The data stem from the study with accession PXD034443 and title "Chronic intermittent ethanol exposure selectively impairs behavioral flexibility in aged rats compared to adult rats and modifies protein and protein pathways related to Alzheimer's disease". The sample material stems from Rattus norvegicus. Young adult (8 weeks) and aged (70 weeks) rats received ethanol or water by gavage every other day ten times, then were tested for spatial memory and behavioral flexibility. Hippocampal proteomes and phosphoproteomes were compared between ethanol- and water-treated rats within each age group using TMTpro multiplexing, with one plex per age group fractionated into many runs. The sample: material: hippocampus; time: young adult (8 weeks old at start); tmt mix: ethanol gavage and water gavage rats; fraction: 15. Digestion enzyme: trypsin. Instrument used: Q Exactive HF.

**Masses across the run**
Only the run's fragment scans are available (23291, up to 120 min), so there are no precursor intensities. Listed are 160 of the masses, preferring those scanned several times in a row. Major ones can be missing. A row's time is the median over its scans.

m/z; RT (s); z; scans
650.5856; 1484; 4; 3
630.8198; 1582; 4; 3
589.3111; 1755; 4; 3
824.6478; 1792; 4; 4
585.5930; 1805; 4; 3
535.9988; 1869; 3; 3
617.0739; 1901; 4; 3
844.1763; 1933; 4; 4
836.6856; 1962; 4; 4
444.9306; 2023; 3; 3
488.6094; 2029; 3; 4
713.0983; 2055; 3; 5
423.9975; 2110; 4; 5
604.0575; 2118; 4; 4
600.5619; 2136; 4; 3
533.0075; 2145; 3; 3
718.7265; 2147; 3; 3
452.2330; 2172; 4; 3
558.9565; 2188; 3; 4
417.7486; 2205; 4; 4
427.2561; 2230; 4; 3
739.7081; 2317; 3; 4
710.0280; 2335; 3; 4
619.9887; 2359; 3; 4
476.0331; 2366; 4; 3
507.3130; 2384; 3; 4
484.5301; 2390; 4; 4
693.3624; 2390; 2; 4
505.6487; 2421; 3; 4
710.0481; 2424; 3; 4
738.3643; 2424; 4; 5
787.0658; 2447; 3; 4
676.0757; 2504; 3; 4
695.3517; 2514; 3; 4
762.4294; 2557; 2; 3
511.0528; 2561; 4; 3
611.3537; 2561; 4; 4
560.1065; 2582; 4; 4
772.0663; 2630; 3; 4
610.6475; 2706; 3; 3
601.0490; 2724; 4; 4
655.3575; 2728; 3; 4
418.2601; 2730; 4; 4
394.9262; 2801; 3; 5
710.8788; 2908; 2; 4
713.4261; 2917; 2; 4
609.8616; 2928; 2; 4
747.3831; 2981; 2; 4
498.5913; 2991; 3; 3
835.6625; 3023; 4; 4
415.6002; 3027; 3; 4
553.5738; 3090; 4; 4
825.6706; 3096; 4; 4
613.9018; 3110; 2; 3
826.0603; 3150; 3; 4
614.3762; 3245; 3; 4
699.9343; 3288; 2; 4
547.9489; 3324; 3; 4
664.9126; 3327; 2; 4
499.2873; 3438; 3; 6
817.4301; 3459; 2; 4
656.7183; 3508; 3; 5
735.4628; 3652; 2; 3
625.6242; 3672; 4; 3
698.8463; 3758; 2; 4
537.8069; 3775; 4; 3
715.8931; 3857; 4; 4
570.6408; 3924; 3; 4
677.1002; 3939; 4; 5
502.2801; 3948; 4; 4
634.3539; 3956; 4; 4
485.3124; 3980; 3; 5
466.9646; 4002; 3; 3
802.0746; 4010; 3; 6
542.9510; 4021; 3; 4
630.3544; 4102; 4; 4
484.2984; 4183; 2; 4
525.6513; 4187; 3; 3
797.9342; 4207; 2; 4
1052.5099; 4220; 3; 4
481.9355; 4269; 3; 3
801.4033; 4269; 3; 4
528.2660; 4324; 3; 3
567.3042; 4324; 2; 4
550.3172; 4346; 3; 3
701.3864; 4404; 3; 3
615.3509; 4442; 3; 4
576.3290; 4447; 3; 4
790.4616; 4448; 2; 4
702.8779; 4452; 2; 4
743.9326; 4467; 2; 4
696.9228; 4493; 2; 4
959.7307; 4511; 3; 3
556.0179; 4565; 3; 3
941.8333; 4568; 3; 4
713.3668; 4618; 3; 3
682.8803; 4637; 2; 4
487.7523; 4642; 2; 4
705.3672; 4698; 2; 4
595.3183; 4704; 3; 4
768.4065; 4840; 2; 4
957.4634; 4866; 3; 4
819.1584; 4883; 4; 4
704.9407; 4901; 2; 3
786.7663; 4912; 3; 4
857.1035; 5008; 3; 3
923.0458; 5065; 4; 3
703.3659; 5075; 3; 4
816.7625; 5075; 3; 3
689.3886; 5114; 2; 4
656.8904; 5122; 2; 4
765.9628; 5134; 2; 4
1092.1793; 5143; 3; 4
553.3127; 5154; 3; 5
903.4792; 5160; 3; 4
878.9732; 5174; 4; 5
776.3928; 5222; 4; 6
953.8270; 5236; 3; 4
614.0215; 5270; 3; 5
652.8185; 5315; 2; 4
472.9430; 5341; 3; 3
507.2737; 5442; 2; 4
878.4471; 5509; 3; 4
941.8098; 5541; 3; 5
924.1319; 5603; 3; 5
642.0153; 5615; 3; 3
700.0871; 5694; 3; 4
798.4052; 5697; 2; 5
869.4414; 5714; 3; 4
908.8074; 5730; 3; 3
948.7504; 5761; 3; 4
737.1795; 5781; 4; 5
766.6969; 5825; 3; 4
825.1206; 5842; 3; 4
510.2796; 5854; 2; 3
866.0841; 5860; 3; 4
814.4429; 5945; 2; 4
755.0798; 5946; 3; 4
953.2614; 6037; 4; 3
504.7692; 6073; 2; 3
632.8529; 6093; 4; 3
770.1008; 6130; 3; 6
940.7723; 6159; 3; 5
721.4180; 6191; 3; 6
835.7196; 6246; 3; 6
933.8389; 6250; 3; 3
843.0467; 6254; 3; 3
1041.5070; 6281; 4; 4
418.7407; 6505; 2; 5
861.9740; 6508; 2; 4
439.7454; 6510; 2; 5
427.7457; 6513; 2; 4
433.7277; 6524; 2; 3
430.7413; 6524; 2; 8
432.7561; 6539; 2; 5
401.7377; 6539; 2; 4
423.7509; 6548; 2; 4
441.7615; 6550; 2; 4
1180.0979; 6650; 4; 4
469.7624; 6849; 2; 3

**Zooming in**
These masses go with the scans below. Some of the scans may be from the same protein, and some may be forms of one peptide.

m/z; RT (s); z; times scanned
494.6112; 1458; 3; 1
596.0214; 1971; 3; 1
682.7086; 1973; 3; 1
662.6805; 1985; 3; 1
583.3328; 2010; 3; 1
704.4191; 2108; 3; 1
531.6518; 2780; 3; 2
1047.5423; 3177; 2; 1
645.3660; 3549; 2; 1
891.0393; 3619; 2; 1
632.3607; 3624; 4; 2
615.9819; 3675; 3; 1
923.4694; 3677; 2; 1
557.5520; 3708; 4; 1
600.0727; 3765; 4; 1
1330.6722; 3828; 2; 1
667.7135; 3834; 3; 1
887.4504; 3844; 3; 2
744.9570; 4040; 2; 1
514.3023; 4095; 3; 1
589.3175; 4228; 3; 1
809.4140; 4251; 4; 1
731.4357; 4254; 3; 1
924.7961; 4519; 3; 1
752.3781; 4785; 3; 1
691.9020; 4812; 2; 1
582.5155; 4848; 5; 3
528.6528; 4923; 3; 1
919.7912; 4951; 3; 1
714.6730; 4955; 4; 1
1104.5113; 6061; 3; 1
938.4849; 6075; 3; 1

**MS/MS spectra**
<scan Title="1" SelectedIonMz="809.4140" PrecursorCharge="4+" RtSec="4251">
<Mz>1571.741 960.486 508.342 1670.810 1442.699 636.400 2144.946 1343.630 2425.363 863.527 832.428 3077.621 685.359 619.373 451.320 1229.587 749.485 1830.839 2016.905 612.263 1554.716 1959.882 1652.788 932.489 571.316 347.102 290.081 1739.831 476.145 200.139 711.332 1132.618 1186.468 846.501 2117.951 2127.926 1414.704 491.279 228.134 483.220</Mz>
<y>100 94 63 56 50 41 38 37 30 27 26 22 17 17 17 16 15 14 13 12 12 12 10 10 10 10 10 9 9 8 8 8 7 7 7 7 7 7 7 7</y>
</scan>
Fragment matches: internal IN-CO (200.14), internal IN (228.13), internal C(+57.02)E (290.08), internal C(+57.02)EG (347.10), y1 (451.32), internal C(+57.02)EGE (476.15), internal PGDNV (483.22), y2 (508.34), b2 (571.32), internal PGDNVE (612.26), y3-NH3 (619.37), y3 (636.40), b3 (685.36), y4 (749.49), b4 (832.43), y5-NH3 (846.50), y5 (863.53), a5 (932.49), b5 (960.49), b8 (1229.59), b9 (1343.63), a10 (1414.70), b10 (1442.70), b11-NH3 (1554.72), b11 (1571.74), b12-H2O (1652.79), b12 (1670.81), b13 (1830.84), b14 (1959.88), b15 (2016.91), b16-H2O (2127.93)
Matches:
1. (+304.21)-EHNFQPGDNVEVC(+57.02)EGELINLQGK(+304.21), secure
From: Transcription elongation factor SPT5 (Supt5h, A0A8I5ZR84)

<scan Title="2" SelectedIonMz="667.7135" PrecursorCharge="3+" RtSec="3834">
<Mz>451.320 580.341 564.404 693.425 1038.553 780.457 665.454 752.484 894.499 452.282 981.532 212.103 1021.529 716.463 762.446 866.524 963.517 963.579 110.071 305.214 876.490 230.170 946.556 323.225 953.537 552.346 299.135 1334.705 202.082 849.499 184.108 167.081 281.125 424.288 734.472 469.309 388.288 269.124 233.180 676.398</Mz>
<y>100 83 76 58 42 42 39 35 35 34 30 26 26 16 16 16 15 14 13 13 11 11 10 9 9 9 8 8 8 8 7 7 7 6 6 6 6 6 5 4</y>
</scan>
Fragment matches: internal PN-CO (184.11), internal SN (202.08), internal PN (212.10), internal GPN (269.12), internal PNS-H2O (281.13), internal PNS (299.14), intact tag (305.21), a1 (424.29), y1 (451.32), b1 (452.28), a2 (552.35), y2 (564.40), b2 (580.34), y3 (665.45), b3-NH3 (676.40), b3 (693.43), y4-H2O (734.47), y4 (752.48), b4-H2O (762.45), b4 (780.46), y5-NH3 (849.50), y5 (866.52), b5-H2O (876.49), b5 (894.50), y6-NH3 (946.56), a6 (953.54), b6-H2O (963.52), y6 (963.58), b6 (981.53), b7-NH3 (1021.53), b7 (1038.55)
Matches:
1. (+304.21)-FQLSNSGPNSTLK(+304.21), secure
From: Extended synaptotagmin 2 (Esyt2, A0ABK0L8J3)

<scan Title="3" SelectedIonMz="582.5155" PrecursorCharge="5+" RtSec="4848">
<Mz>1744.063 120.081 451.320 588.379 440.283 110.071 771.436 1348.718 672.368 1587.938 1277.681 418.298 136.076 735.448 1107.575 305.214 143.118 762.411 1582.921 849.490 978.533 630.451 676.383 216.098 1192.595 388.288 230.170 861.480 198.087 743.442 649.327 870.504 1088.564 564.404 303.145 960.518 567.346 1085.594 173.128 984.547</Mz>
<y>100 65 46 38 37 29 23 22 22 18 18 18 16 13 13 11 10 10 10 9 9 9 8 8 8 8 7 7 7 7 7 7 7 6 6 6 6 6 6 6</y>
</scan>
Fragment matches: H immonium (110.07), F immonium (120.08), Y immonium (136.08), internal NT-H2O (198.09), internal NT (216.10), intact tag (305.21), y1 (451.32), y2 (588.38), y3 (735.45), a4 (743.44), b4 (771.44), y4 (849.49), b5 (870.50), y5-H2O (960.52), y5 (978.53), b6 (984.55), b7 (1085.59), y6 (1107.58), y8 (1277.68), y9 (1348.72)
Matches:
1. (+304.21)-VGFYVNTFQSIAGLEENFHK(+304.21), secure
From: Myc box-dependent-interacting protein 1 (Bin1, O08839)

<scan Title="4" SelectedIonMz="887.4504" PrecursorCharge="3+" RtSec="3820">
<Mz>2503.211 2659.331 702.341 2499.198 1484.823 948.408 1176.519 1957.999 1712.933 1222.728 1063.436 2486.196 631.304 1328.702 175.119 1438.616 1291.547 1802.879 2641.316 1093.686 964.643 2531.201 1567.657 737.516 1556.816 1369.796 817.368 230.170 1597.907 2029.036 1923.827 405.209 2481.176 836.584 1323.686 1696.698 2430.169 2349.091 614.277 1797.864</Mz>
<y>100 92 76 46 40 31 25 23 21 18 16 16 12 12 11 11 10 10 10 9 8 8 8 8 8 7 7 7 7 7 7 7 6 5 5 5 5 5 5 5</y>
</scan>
Fragment matches: y1 (175.12), y3 (405.21), y5-NH3 (614.28), y5 (631.30), y6 (702.34), b1 (737.52), y7 (817.37), b2 (836.58), y8 (948.41), b3 (964.64), y9 (1063.44), b4 (1093.69), y10 (1176.52), b5 (1222.73), y11 (1291.55), b6 (1369.80), y12 (1438.62), b7 (1484.82), y13 (1567.66), b8 (1597.91), y14 (1696.70), b9 (1712.93), y16 (1923.83)
Matches:
1. (+304.21)-K(+304.21)VQEEFDIDMDAPETER, secure
From: Calmodulin regulator protein PCP4 (Pcp4, P63055)

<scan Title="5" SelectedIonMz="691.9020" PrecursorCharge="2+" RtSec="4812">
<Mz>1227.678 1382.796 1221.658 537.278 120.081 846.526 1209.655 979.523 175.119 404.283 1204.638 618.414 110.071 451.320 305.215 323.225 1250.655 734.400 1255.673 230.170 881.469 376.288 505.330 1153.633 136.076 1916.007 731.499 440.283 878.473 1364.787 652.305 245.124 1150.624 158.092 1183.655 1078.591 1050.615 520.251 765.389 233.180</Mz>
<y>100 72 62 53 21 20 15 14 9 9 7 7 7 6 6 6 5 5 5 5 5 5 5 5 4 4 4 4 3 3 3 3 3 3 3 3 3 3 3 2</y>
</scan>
Fragment matches: F immonium (120.08), y1-NH3 (158.09), y1 (175.12), y2-NH3 (245.12), intact tag (305.22), a1 (376.29), b1 (404.28), b2 (505.33), y5-NH3 (520.25), y5 (537.28), b3 (618.41), y6 (652.31), b4 (731.50), y7 (765.39), b5 (846.53), y8 (878.47), y9 (979.52), b7 (1050.62), precursor (1382.80)
Matches:
1. (+304.21)-VTLLDFGASR, secure
From: Atypical kinase COQ8B, mitochondrial (Coq8b, Q6AY19)

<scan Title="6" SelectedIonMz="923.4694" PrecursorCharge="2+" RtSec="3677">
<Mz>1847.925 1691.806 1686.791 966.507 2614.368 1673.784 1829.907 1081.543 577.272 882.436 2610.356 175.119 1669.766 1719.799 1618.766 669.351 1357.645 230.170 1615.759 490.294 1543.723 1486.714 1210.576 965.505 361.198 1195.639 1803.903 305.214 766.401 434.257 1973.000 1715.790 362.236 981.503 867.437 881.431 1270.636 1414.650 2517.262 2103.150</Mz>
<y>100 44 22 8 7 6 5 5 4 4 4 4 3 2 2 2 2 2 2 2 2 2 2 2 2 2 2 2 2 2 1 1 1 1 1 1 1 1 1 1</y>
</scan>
Fragment matches: y1 (175.12), intact tag (305.21), b1 (362.24), b2 (490.29), b4 (766.40), b5 (881.43), y8 (965.51), b7 (1081.54)
Matches:
1. (+304.21)-GQFEDVTLYQGER, probable
From: Ceruloplasmin (Cp, P13635)

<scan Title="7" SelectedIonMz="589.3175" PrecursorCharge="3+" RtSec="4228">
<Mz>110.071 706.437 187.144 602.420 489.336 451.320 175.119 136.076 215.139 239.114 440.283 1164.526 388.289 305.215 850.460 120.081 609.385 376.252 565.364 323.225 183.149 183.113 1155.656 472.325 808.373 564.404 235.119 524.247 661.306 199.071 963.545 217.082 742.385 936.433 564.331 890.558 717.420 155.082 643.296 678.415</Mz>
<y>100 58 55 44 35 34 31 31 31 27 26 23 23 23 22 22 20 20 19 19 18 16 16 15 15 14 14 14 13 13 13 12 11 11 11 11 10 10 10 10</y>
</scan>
Fragment matches: H immonium (110.07), F immonium (120.08), y1 (175.12), intact tag (305.22), b1 (376.25), b2 (489.34), y4 (524.25), b3 (602.42), y5-H2O (643.30), y5 (661.31), y6 (808.37), y7 (936.43), y9 (1164.53)
Matches:
1. (+304.21)-AILPMQFHSFDR, secure
From: Neurobeachin (Nbea, A0A8I6AP41)

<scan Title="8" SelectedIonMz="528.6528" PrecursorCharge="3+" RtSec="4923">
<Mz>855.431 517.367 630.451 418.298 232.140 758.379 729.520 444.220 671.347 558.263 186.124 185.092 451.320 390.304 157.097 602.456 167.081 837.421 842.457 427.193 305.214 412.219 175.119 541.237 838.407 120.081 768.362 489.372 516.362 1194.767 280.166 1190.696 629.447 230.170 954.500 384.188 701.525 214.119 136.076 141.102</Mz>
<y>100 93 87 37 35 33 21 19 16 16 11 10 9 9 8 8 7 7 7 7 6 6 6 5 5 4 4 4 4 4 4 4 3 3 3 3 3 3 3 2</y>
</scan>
Fragment matches: internal PS-CO (157.10), internal PS-H2O (167.08), y1 (175.12), internal PS (185.09), y2 (232.14), intact tag (305.21), a1 (390.30), internal PSLN (412.22), b1 (418.30), y4-NH3 (427.19), y4 (444.22), a2 (489.37), b2 (517.37), y5-NH3 (541.24), y5 (558.26), a3 (602.46), b3 (630.45), y6 (671.35), a4 (701.53), b4 (729.52), y7 (758.38), y8-H2O (837.42), y8-NH3 (838.41), y8 (855.43), y9 (954.50)
Matches:
1. (+304.21)-IVIVPSLNPDGR, secure
From: Carboxypeptidase D (Cpd, Q9JHW1)

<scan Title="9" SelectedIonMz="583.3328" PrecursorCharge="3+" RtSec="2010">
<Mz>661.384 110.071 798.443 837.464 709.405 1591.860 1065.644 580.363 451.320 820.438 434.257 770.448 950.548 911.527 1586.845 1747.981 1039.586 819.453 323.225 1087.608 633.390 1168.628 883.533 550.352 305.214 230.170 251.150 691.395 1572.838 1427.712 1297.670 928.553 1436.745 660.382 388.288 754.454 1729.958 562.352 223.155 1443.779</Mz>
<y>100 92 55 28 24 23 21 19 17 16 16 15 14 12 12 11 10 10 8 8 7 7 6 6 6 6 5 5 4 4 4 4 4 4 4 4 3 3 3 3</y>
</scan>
Fragment matches: H immonium (110.07), internal HL-CO (223.16), internal HL (251.15), intact tag (305.21), b1 (434.26), y1 (451.32), y2-H2O (562.35), y2 (580.36), a3 (633.39), b3 (661.38), y3-H2O (691.40), y3 (709.41), a4 (770.45), b4 (798.44), y4-H2O (819.45), y4-NH3 (820.44), y4 (837.46), a5 (883.53), b5 (911.53), y5 (950.55), b6 (1039.59), y6 (1087.61), b7 (1168.63), b8 (1297.67), precursor (1747.98)
Matches:
1. (+304.21)-EVQHLQEEK(+304.21), secure
From: Leucine rich repeat containing 45 (Lrrc45, A0A0G2K878)

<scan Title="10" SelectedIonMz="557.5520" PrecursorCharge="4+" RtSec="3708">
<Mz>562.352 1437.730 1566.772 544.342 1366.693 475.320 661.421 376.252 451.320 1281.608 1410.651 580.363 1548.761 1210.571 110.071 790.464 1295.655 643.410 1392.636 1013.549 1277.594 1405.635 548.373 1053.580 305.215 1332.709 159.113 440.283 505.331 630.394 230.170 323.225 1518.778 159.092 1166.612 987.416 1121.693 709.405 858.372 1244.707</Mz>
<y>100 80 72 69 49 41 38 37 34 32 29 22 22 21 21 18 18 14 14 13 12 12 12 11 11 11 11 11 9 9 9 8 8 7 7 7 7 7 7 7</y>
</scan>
Fragment matches: W immonium (159.09), intact tag (305.22), b1 (376.25), y1 (451.32), b2 (475.32), b3-H2O (544.34), b3 (562.35), y2 (580.36), b4-H2O (643.41), b4 (661.42), y3 (709.41), b5 (790.46), y6 (1166.61), y7 (1295.66), b10 (1332.71), y8 (1366.69), y9 (1437.73), b11 (1518.78), y10-H2O (1548.76), y10 (1566.77)
Matches:
1. (+304.21)-AVSVEAAERDWEEK(+304.21), secure
From: SRC kinase signaling inhibitor 1 (Srcin1, Q9QXY2)

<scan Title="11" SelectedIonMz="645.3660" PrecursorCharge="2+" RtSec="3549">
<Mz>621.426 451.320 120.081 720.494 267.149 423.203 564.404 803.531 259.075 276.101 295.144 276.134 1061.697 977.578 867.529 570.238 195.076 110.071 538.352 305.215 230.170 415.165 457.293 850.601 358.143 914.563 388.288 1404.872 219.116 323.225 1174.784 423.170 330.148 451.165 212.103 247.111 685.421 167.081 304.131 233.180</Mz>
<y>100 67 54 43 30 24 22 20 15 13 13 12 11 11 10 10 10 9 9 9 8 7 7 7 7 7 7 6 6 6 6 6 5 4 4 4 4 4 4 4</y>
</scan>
Fragment matches: F immonium (120.08), internal M(+15.99)V-CO (219.12), internal M(+15.99)V (247.11), a2 (267.15), internal QM(+15.99) (276.10), internal FQ (276.13), b2 (295.14), internal M(+15.99)VG (304.13), intact tag (305.22), internal FQM(+15.99) (423.17), b3 (423.20), y1 (451.32), y2 (564.40), b4 (570.24), y3 (621.43), y4 (720.49), y5-CH4SO (803.53), y5 (867.53)
Matches:
1. FFQM(+15.99)VGLK(+304.21), secure
From: Parvalbumin alpha (Pvalb, P02625)

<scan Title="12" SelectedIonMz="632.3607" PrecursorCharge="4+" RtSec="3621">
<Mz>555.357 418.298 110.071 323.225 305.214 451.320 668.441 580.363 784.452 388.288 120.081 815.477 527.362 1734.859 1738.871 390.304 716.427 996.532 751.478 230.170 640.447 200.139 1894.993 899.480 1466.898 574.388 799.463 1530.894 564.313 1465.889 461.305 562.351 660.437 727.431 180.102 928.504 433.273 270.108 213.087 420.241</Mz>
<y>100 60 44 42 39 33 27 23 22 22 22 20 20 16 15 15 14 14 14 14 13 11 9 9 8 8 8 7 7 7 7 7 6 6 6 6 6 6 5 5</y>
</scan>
Fragment matches: nothing assigned
Matches: no peptide assigned

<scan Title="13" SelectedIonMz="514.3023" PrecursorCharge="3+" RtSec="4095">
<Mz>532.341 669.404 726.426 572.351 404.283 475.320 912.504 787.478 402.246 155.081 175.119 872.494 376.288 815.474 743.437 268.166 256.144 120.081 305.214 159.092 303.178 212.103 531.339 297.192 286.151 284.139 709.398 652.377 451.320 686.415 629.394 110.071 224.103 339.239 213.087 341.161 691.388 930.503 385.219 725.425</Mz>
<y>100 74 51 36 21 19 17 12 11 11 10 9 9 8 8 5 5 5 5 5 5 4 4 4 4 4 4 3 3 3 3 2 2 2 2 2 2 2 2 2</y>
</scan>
Fragment matches: internal GP (155.08), W immonium (159.09), y1 (175.12), internal GPG (212.10), internal PW-CO (256.14), internal PGL (268.17), internal PW (284.14), y2-NH3 (286.15), y2 (303.18), intact tag (305.21), internal GPW (341.16), a1 (376.29), y3-NH3 (385.22), y3 (402.25), b1 (404.28), b2 (475.32), b3 (532.34), y5 (572.35), b4 (629.39), y6-NH3 (652.38), y6 (669.40), y7-NH3 (709.40), y7 (726.43), a5 (787.48), b5 (815.47), b6 (872.49), y8 (912.50)
Matches:
1. (+304.21)-VAGPWGPGLVQR, secure
From: (Lyso)-N-acylphosphatidylethanolamine lipase (Abhd4, A0A8I6ADA8)

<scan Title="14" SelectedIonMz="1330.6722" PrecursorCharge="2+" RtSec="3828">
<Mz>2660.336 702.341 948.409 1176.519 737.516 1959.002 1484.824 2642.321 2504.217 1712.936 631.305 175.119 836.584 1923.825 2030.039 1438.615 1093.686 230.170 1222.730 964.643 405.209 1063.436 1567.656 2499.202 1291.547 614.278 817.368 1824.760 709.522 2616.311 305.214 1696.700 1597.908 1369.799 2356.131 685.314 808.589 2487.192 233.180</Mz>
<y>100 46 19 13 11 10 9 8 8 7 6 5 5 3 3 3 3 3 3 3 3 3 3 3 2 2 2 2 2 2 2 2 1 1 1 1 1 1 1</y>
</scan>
Same neutral mass as scan 4, at another charge and at about the same time. The peaks in common include that scan's y8, y9, y10, y11, y12, y13, y14 and y16.
Fragment matches: y1 (175.12), intact tag (305.21), y3 (405.21), y5-NH3 (614.28), y5 (631.31), y6-NH3 (685.31), y6 (702.34), a1 (709.52), b1 (737.52), a2 (808.59), y7 (817.37), b2 (836.58), y8 (948.41), b3 (964.64), y9 (1063.44), b4 (1093.69), y10 (1176.52), b5 (1222.73), y11 (1291.55), b6 (1369.80), y12 (1438.62), b7 (1484.82), y13 (1567.66), b8 (1597.91), y14 (1696.70), b9 (1712.94), y15 (1824.76), y16 (1923.83), b11 (1959.00), b12 (2030.04), precursor (2660.34)
Matches:
1. (+304.21)-K(+304.21)VQEEFDIDMDAPETER, secure
From: Calmodulin regulator protein PCP4 (Pcp4, P63055)

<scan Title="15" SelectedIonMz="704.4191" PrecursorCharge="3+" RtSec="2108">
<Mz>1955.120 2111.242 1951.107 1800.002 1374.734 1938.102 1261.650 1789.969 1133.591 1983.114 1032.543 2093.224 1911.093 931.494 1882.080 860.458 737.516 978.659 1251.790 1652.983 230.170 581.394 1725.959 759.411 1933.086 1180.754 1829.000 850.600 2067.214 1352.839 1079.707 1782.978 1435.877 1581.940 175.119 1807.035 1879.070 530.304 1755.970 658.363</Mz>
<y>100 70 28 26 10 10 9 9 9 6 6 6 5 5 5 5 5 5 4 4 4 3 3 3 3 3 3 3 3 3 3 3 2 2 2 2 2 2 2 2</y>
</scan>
Fragment matches: y1 (175.12), y5 (530.30), y6 (658.36), b1 (737.52), y7 (759.41), b2 (850.60), y8 (860.46), y9 (931.49), b3 (978.66), y10 (1032.54), b4 (1079.71), y11 (1133.59), b5 (1180.75), b6 (1251.79), y12 (1261.65), b7 (1352.84), y13 (1374.73), b8-H2O (1435.88), b9 (1581.94), b10 (1652.98), precursor (2111.24)
Matches:
1. (+304.21)-K(+304.21)IQTTATTQAVQGR, secure
From: Neurobeachin (Nbea, A0A8I6AP41)

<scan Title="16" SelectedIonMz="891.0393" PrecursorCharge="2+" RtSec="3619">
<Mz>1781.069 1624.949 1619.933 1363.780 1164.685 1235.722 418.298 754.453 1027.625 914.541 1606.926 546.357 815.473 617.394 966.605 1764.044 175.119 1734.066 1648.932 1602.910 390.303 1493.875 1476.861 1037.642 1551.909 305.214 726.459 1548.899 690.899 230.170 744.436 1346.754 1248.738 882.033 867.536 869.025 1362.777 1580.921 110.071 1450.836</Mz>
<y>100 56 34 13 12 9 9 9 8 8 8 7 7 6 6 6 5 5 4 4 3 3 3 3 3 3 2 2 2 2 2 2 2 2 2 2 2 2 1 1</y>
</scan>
Fragment matches: H immonium (110.07), y1 (175.12), intact tag (305.21), a1 (390.30), b1 (418.30), b2 (546.36), b3 (617.39), b10++ (690.90), a4 (726.46), y6 (744.44), b4 (754.45), y7 (815.47), b5 (867.54), precursor-H2O++ (882.03), y8 (914.54), b6 (966.61), y9 (1027.63), b7 (1037.64), y10 (1164.69), y11 (1235.72), b9-H2O (1248.74), y12-NH3 (1346.75), b10-H2O (1362.78), y12 (1363.78), b11-NH3 (1476.86), b11 (1493.88), precursor (1781.07)
Matches:
1. (+304.21)-LQAHLVAQTNLLR, secure
From: Myc box-dependent-interacting protein 1 (Bin1, O08839)

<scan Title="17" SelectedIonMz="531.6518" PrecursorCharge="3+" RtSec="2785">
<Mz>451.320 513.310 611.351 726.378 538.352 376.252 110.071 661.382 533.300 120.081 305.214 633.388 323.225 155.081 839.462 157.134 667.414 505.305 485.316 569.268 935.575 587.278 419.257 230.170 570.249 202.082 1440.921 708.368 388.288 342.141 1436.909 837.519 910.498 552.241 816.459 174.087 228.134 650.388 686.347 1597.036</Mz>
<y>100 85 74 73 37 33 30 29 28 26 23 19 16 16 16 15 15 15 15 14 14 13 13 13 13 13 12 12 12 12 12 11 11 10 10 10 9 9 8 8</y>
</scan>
Fragment matches: H immonium (110.07), F immonium (120.08), intact tag (305.21), b1 (376.25), y1 (451.32), a2 (485.32), b2 (513.31), y2 (538.35)
Matches:
1. (+304.21)-AHFPGLQSK(+304.21), secure
From: SRC kinase signaling inhibitor 1 (Srcin1, Q9QXY2)

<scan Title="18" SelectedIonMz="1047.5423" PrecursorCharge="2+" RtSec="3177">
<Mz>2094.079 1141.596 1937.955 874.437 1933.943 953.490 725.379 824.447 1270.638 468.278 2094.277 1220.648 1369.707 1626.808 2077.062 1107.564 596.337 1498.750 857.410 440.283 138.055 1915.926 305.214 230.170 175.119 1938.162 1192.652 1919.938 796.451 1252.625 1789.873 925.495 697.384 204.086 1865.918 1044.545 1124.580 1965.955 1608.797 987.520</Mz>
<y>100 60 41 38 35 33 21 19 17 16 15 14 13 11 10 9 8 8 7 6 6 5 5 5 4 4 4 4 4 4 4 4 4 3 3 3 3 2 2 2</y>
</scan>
Fragment matches: y1 (175.12), intact tag (305.21), a1 (440.28), b1 (468.28), b2 (596.34), a3 (697.38), b3 (725.38), a4 (796.45), b4 (824.45), y9-NH3 (857.41), y9 (874.44), a5 (925.50), b5 (953.49), y10 (987.52), y11 (1044.55), b7 (1107.56), y12 (1141.60), a8 (1192.65), b8 (1220.65), y13-H2O (1252.63), y13 (1270.64), y14 (1369.71), y15 (1498.75), y16-H2O (1608.80), y16 (1626.81), precursor (2094.08)
Matches:
1. (+304.21)-YQEVEPGIPGSAATSQR, secure
From: RCG36779 (rCG_36779, A6JSG8)

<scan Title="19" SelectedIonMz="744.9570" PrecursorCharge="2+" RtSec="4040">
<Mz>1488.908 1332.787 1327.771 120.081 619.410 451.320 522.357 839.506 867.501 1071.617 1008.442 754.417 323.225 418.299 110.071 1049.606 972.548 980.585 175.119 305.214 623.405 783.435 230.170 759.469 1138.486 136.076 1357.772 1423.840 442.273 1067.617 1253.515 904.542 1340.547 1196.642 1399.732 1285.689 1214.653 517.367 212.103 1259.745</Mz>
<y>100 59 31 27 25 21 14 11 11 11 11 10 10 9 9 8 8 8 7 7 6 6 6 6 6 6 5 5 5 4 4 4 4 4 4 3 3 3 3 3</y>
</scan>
Fragment matches: y1 (175.12), intact tag (305.21), b1 (418.30), b2 (517.37), y9-H2O (867.50), b7 (904.54), y10 (972.55), y11 (1071.62), precursor (1488.91)
Matches:
1. (+304.21)-LVSAAASPSLIR, probable
From: Solute carrier family 25 member 3 (Tmpo, A0A8I6AFR4)

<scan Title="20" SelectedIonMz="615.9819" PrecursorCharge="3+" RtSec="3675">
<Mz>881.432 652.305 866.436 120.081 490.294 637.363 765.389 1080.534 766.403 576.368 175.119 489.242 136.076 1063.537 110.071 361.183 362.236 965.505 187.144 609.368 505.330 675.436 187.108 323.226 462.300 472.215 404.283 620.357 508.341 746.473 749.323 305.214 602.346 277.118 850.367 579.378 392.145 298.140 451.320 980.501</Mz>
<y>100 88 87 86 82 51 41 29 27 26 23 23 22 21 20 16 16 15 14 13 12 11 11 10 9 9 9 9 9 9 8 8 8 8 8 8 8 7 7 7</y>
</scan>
The same neutral mass as scan 6, at another charge and at about the same time. The peaks in common include that scan's b1, b2, b4, b5, y1 and y8.
Fragment matches: F immonium (120.08), Y immonium (136.08), y1 (175.12), internal FE (277.12), intact tag (305.21), y3 (361.18), b1 (362.24), internal FED (392.15), a2 (462.30), y4-NH3 (472.22), y4 (489.24), b2 (490.29), a3 (609.37), b3 (637.36), y5 (652.31), y6 (765.39), b4 (766.40), y7 (866.44), b5 (881.43), y8 (965.51), b6 (980.50), b7-H2O (1063.54), y9 (1080.53)
Matches:
1. (+304.21)-GQFEDVTLYQGER, secure
From: Ceruloplasmin (Cp, P13635)

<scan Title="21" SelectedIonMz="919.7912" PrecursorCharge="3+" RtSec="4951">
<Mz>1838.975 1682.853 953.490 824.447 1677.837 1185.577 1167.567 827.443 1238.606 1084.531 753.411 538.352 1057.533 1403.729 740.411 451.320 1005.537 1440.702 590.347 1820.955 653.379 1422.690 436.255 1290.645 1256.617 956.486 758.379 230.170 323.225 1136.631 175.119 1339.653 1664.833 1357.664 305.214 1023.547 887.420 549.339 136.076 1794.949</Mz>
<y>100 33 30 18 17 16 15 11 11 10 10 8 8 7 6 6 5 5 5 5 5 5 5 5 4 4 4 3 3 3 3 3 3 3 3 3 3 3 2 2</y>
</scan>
Fragment matches: Y immonium (136.08), intact tag (305.21), y1 (451.32), y2 (538.35), b3 (590.35), y3 (653.38), y4 (740.41), b4 (753.41), b5 (824.45), y5 (827.44), b6 (953.49), y6 (956.49), y7 (1057.53), b7 (1084.53), b8-H2O (1167.57), b8 (1185.58), b9-H2O (1238.61), b9 (1256.62), b10-H2O (1339.65), b10 (1357.66), b11-H2O (1440.70)
Matches:
1. (+304.21)-GLDYAEMTATTLETESSN(+0.98)SK(+304.21), secure
From: Neurobeachin (Nbea, A0A8I6AP41)

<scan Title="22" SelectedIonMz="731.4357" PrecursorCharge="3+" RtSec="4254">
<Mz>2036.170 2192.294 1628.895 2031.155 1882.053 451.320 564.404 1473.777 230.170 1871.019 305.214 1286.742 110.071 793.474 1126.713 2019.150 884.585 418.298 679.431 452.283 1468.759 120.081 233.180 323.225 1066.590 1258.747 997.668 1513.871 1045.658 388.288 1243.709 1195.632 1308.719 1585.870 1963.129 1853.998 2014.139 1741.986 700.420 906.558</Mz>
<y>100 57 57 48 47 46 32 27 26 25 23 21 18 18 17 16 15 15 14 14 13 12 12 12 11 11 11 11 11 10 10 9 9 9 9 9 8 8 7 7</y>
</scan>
Fragment matches: F immonium (120.08), intact tag (305.21), y1 (451.32), b1 (452.28), y2 (564.40), y3 (679.43), b6++ (700.42), y4 (793.47), b2 (884.59), y5 (906.56), b3 (997.67), y6 (1066.59), b4 (1126.71), y7 (1195.63), a5 (1258.75), b5 (1286.74), y8 (1308.72), b7 (1513.87), b8 (1628.90), b9 (1741.99), precursor (2192.29)
Matches:
1. (+304.21)-FK(+304.21)IEC(+57.02)LNDIK(+304.21), secure
From: phosphatidate phosphatase (Lpin2, A0A0G2JY62)

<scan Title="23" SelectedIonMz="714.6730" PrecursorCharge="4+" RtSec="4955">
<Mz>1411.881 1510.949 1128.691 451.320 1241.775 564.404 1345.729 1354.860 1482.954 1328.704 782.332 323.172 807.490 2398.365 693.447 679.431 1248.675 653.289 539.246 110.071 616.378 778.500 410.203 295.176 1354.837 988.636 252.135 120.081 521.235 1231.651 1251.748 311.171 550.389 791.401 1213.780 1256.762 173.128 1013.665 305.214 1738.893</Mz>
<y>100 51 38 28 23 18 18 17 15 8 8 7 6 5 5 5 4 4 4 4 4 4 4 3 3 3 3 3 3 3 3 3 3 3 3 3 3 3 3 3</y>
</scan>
Fragment matches: internal PPG (252.14), intact tag (305.21), internal PPGA (323.17), internal PPGAS (410.20), y1 (451.32), internal PPGASE (539.25), y2 (564.40), y3 (693.45), y4 (807.49), b3 (1013.67), b4 (1128.69), a5 (1213.78), y9-NH3 (1231.65), b5 (1241.78), y9 (1248.68), y10-NH3 (1328.70), y10 (1345.73), b6 (1354.86), b7 (1411.88), a8 (1482.95), b8 (1510.95)
Matches:
1. (+304.21)-K(+304.21)LYDILGVPPGASENELK(+304.21), secure
From: DnaJ homolog subfamily A member 2 (Dnaja2, O35824)

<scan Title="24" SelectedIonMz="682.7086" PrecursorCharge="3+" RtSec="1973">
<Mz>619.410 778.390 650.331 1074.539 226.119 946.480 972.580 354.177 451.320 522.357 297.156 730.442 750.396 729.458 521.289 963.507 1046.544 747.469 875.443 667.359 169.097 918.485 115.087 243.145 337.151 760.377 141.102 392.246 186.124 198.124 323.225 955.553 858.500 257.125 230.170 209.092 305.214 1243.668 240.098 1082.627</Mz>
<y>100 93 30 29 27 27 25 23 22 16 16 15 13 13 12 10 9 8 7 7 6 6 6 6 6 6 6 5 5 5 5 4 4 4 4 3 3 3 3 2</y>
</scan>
Fragment matches: internal PA-CO (141.10), internal PA (169.10), internal QP-CO (198.12), internal QP (226.12), internal QQ (257.13), internal QPA (297.16), intact tag (305.21), internal QPQ (354.18), b1 (392.25), y1 (451.32), b2 (521.29), y2 (522.36), y3 (619.41), b3 (650.33), y4-H2O (729.46), y4-NH3 (730.44), y4 (747.47), a4 (750.40), b4-H2O (760.38), b4 (778.39), y5-NH3 (858.50), b5 (875.44), a6 (918.49), b6 (946.48), y6-NH3 (955.55), y6 (972.58), a7 (1046.54), b7 (1074.54)
Matches:
1. (+304.21)-SEEQPAQPQQPAK(+304.21), secure
From: GRAM domain containing 4 (Gramd4, A0ABK0L2H7)

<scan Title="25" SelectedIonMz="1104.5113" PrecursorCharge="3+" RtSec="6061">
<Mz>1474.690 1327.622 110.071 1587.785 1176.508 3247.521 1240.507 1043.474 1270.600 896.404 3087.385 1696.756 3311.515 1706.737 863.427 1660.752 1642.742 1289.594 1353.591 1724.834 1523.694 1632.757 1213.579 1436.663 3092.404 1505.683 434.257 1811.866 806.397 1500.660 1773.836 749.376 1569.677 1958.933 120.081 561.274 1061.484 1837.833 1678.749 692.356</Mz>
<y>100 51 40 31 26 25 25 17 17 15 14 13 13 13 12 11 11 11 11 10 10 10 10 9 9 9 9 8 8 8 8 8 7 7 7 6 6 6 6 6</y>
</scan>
Fragment matches: H immonium (110.07), F immonium (120.08), b1 (434.26), y5 (561.27), b5 (692.36), b6 (749.38), b7 (806.40), y8 (896.40), y9 (1043.47), b10-CH4SO (1061.48), b11-CH4SO (1176.51), y11 (1213.58), b11 (1240.51), y12 (1270.60), b12-CH4SO (1289.59), y13 (1327.62), b12 (1353.59), b13-CH4SO (1436.66), y14 (1474.69), b13 (1500.66), b14-CH4SO (1523.69), b14-H2O (1569.68), y15 (1587.79), b15-CH4SO (1660.75), b15-H2O (1706.74), y16 (1724.83), b16-CH4SO (1773.84), y17 (1811.87), b16 (1837.83), y18 (1958.93), precursor (3311.52)
Matches:
1. (+304.21)-EGSGGGGGM(+15.99)DDIFSHIFGGGLFGFMGNQSR, secure
From: DnaJ homolog subfamily A member 2 (Dnaja2, O35824)

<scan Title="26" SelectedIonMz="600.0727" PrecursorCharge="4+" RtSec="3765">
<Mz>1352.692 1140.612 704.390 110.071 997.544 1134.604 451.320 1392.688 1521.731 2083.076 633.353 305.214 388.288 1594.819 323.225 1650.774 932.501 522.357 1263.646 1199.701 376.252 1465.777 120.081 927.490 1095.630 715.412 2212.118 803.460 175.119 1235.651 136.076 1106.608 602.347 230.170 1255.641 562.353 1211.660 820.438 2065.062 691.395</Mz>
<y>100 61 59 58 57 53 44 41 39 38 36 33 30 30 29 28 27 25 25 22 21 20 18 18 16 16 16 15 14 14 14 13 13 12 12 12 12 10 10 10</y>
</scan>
Fragment matches: y1 (175.12), intact tag (305.21), b3 (633.35), b4 (704.39), y7 (715.41), b5 (803.46), y9 (927.49), b6 (932.50), y11 (1140.61), y12 (1255.64), y13 (1352.69), y14 (1465.78), y15 (1594.82)
Matches:
1. (+304.21)-NVDAVEIPDGRPDSGVPSLR, secure
From: Immunity-related GTPase Q (Irgq, A0ABK0M2S5)

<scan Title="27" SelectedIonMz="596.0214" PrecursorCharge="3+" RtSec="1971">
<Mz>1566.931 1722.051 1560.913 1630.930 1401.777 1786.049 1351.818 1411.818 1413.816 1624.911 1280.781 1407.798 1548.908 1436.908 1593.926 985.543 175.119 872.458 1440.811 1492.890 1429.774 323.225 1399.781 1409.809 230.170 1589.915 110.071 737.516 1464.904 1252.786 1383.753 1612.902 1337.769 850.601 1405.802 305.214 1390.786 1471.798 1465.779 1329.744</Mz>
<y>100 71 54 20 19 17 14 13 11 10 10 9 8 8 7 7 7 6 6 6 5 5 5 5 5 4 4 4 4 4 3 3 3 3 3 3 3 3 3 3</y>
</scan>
Fragment matches: y1 (175.12), intact tag (305.21), b1 (737.52), b2 (850.60), y8-CH4SO (872.46), y9-CH4SO (985.54), a6 (1252.79), b6 (1280.78), b7 (1351.82), a8 (1436.91), b8 (1464.90), b9-H2O (1593.93), precursor (1786.05)
Matches:
1. (+304.21)-K(+304.21)ITQSNAIM(+15.99)R, probable
From: Glutathione S-transferase Mu 1 (Gstm1, P04905)

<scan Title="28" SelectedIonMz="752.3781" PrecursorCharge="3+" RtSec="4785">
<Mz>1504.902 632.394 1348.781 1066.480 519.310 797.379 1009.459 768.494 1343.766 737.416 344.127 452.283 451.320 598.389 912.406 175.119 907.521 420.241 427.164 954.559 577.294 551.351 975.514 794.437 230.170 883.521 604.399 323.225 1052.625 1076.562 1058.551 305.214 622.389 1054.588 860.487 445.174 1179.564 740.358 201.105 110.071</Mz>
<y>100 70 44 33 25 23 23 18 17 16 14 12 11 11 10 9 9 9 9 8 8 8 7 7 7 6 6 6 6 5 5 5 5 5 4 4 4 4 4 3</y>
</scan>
Fragment matches: y1 (175.12), intact tag (305.21), internal PMD (344.13), b1 (420.24), internal PMDT (445.17), b2 (519.31), y5 (577.29), a3 (604.40), b3 (632.39), y6 (740.36), y7 (797.38), b5 (860.49), y8 (912.41), b6 (975.51), y9 (1009.46), b7-H2O (1058.55), y10 (1066.48), b7 (1076.56), y11 (1179.56)
Matches:
1. (+304.21)-DVIPMDTLGPDGYSTVDR, secure
From: RCG36779 (rCG_36779, A6JSG8)

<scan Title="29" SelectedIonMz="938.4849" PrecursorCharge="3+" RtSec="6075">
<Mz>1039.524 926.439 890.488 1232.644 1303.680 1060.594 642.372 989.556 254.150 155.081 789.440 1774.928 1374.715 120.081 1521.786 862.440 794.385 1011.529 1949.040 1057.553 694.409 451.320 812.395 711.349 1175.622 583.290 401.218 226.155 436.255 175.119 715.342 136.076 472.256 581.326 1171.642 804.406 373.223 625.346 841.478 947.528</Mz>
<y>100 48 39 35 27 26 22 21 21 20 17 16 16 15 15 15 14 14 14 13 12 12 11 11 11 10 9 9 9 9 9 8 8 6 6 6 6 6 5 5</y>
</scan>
Fragment matches: F immonium (120.08), internal PG (155.08), y1 (175.12), internal PGV (254.15), internal PGVF (401.22), b1 (436.26), internal PGVFA (472.26), b2 (583.29), y5-NH3 (625.35), y5 (642.37), b3 (711.35), y6 (789.44), b4-H2O (794.39), b4 (812.40), b5-CH4SO (862.44), y7 (890.49), b5 (926.44), y8 (989.56), a6 (1011.53), b6 (1039.52), y9 (1060.59), y10 (1175.62), y11 (1232.64), y12 (1303.68), y13 (1374.72), y14 (1521.79), y17 (1774.93)
Matches:
1. (+304.21)-MM(+15.99)QTNIPGVFAAGDAVTFPLAWR, probable
From: Apoptosis-inducing factor 3 (Aifm3, D3ZF03)

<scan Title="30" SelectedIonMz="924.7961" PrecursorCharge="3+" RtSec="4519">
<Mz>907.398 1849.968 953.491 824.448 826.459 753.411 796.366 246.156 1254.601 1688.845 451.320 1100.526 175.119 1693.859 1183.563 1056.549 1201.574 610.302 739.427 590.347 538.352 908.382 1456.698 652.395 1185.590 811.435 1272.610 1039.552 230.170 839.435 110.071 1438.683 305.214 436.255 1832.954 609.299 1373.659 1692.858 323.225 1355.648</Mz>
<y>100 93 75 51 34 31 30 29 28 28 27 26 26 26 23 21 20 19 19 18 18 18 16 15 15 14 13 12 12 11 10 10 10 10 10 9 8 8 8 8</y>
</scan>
Against scan 21, this peptide measures about 15.01 Da heavier. Recurring here: that scan's b3, b4, b5, b6, y1 and y2.
Fragment matches: intact tag (305.21), y1 (451.32), y2 (538.35), b3 (590.35), y3 (652.40), y4 (739.43), b4 (753.41), b5 (824.45), y5 (826.46), b6 (953.49), y7 (1056.55), b7 (1100.53), b8-H2O (1183.56), y8 (1185.59), b8 (1201.57), b9-H2O (1254.60), b9 (1272.61), b10-H2O (1355.65), b10 (1373.66), b11-H2O (1456.70)
Matches:
1. (+304.21)-GLDYAEM(+15.99)TATTLETESSNSK(+304.21), secure
From: Neurobeachin (Nbea, A0A8I6AP41)

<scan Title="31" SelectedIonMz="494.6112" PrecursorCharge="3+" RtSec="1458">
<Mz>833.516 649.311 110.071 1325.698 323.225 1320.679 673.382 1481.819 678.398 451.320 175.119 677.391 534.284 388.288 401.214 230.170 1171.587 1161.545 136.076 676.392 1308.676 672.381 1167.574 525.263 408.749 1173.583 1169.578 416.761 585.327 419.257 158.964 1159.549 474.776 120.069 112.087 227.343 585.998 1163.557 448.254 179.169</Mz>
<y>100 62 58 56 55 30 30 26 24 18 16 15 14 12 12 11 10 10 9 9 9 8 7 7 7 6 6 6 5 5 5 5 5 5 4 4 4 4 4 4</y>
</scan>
Fragment matches: R-NH3 immonium (112.09), y4-NH3++ (408.75), b1 (419.26), y1 (451.32), y5++ (474.78), b2 (534.28), b3 (649.31), y4 (833.52), precursor (1481.82)
Matches:
1. (+304.21)-NDDPERK(+304.21), probable
From: Ras-related protein Rab-35 (Rab35, Q5U316)

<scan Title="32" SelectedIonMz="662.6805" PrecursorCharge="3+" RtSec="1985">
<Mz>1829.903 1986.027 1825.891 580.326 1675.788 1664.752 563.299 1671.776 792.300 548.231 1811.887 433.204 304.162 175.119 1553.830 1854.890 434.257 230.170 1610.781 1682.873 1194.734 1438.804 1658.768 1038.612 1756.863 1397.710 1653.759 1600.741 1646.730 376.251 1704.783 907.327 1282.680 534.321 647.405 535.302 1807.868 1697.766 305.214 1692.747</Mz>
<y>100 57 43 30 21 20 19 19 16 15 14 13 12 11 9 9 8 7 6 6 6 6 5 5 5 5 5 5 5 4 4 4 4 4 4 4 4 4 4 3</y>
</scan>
Fragment matches: y1 (175.12), y2 (304.16), intact tag (305.21), b1 (376.25), y3 (433.20), b3 (534.32), y4 (548.23), b4 (647.41), y6 (792.30), y7 (907.33), b6 (1194.73), b8 (1438.80), b9 (1553.83), y11 (1610.78), b10 (1682.87), precursor (1986.03)
Matches:
1. (+304.21)-ASAIK(+304.21)DEDDEER, secure
From: SRC kinase signaling inhibitor 1 (Srcin1, Q9QXY2)

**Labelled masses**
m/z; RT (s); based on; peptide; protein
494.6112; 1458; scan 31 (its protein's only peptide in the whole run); (+304.21)-NDDPERK(+304.21); Rab35 (rests on one peptide)
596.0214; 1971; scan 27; (+304.21)-K(+304.21)ITQSNAIM(+15.99)R; Gstm1
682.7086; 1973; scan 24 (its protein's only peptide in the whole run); (+304.21)-SEEQPAQPQQPAK(+304.21); Gramd4 (rests on one peptide)
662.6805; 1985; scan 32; (+304.21)-ASAIK(+304.21)DEDDEER; Srcin1
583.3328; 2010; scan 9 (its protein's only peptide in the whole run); (+304.21)-EVQHLQEEK(+304.21); Lrrc45 (rests on one peptide)
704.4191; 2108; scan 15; (+304.21)-K(+304.21)IQTTATTQAVQGR; Nbea
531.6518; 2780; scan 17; (+304.21)-AHFPGLQSK(+304.21); Srcin1
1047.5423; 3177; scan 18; (+304.21)-YQEVEPGIPGSAATSQR; RCG36779 (A6JSG8)
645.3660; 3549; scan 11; FFQM(+15.99)VGLK(+304.21); Pvalb
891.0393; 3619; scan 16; (+304.21)-LQAHLVAQTNLLR; Bin1
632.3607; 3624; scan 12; unknown; -
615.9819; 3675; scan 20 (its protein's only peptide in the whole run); (+304.21)-GQFEDVTLYQGER; Cp (rests on one peptide)
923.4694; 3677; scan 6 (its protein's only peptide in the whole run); (+304.21)-GQFEDVTLYQGER; Cp (rests on one peptide)
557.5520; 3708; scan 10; (+304.21)-AVSVEAAERDWEEK(+304.21); Srcin1
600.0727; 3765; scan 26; (+304.21)-NVDAVEIPDGRPDSGVPSLR; Irgq
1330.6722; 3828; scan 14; (+304.21)-K(+304.21)VQEEFDIDMDAPETER; Pcp4
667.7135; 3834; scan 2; (+304.21)-FQLSNSGPNSTLK(+304.21); Esyt2
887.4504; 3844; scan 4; (+304.21)-K(+304.21)VQEEFDIDMDAPETER; Pcp4
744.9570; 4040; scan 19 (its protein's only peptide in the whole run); (+304.21)-LVSAAASPSLIR; Tmpo (rests on one peptide)
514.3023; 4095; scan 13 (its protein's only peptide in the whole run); (+304.21)-VAGPWGPGLVQR; Abhd4 (rests on one peptide)
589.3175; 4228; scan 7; (+304.21)-AILPMQFHSFDR; Nbea
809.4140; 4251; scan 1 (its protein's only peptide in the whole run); (+304.21)-EHNFQPGDNVEVC(+57.02)EGELINLQGK(+304.21); Supt5h (rests on one peptide)
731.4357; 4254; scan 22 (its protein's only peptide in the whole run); (+304.21)-FK(+304.21)IEC(+57.02)LNDIK(+304.21); Lpin2 (rests on one peptide)
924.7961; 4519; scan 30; (+304.21)-GLDYAEM(+15.99)TATTLETESSNSK(+304.21); Nbea
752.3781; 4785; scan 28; (+304.21)-DVIPMDTLGPDGYSTVDR; RCG36779 (A6JSG8)
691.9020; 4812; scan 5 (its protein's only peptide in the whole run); (+304.21)-VTLLDFGASR; Coq8b (rests on one peptide)
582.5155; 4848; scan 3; (+304.21)-VGFYVNTFQSIAGLEENFHK(+304.21); Bin1
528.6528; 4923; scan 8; (+304.21)-IVIVPSLNPDGR; Cpd
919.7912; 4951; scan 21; (+304.21)-GLDYAEMTATTLETESSN(+0.98)SK(+304.21); Nbea
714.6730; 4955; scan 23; (+304.21)-K(+304.21)LYDILGVPPGASENELK(+304.21); Dnaja2
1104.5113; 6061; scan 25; (+304.21)-EGSGGGGGM(+15.99)DDIFSHIFGGGLFGFMGNQSR; Dnaja2
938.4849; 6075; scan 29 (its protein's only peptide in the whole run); (+304.21)-MM(+15.99)QTNIPGVFAAGDAVTFPLAWR; Aifm3 (rests on one peptide)

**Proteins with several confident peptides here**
- Scans 3 and 16: 2 peptides of Myc box-dependent-interacting protein 1 (Bin1, O08839). These scans cover residues 190-202 and 235-254 of its 588 residues.
- Scans 7, 15, 21 and 30: 3 peptides of Neurobeachin (Nbea, A0A8I6AP41). These scans cover residues 1223-1242, 1271-1284 and 1767-1778 of its 2956 residues.
- Scans 10, 17 and 32: 3 peptides of SRC kinase signaling inhibitor 1 (Srcin1, Q9QXY2). These scans cover residues 812-820, 939-952 and 1107-1118 of its 1197 residues.
- Scans 18 and 28: 2 peptides of RCG36779 (rCG_36779, A6JSG8). These scans cover residues 593-609 and 889-906 of its 962 residues.
- Scans 23 and 25: 2 peptides of DnaJ homolog subfamily A member 2 (Dnaja2, O35824). These scans cover residues 8-25 and 76-105 of its 412 residues.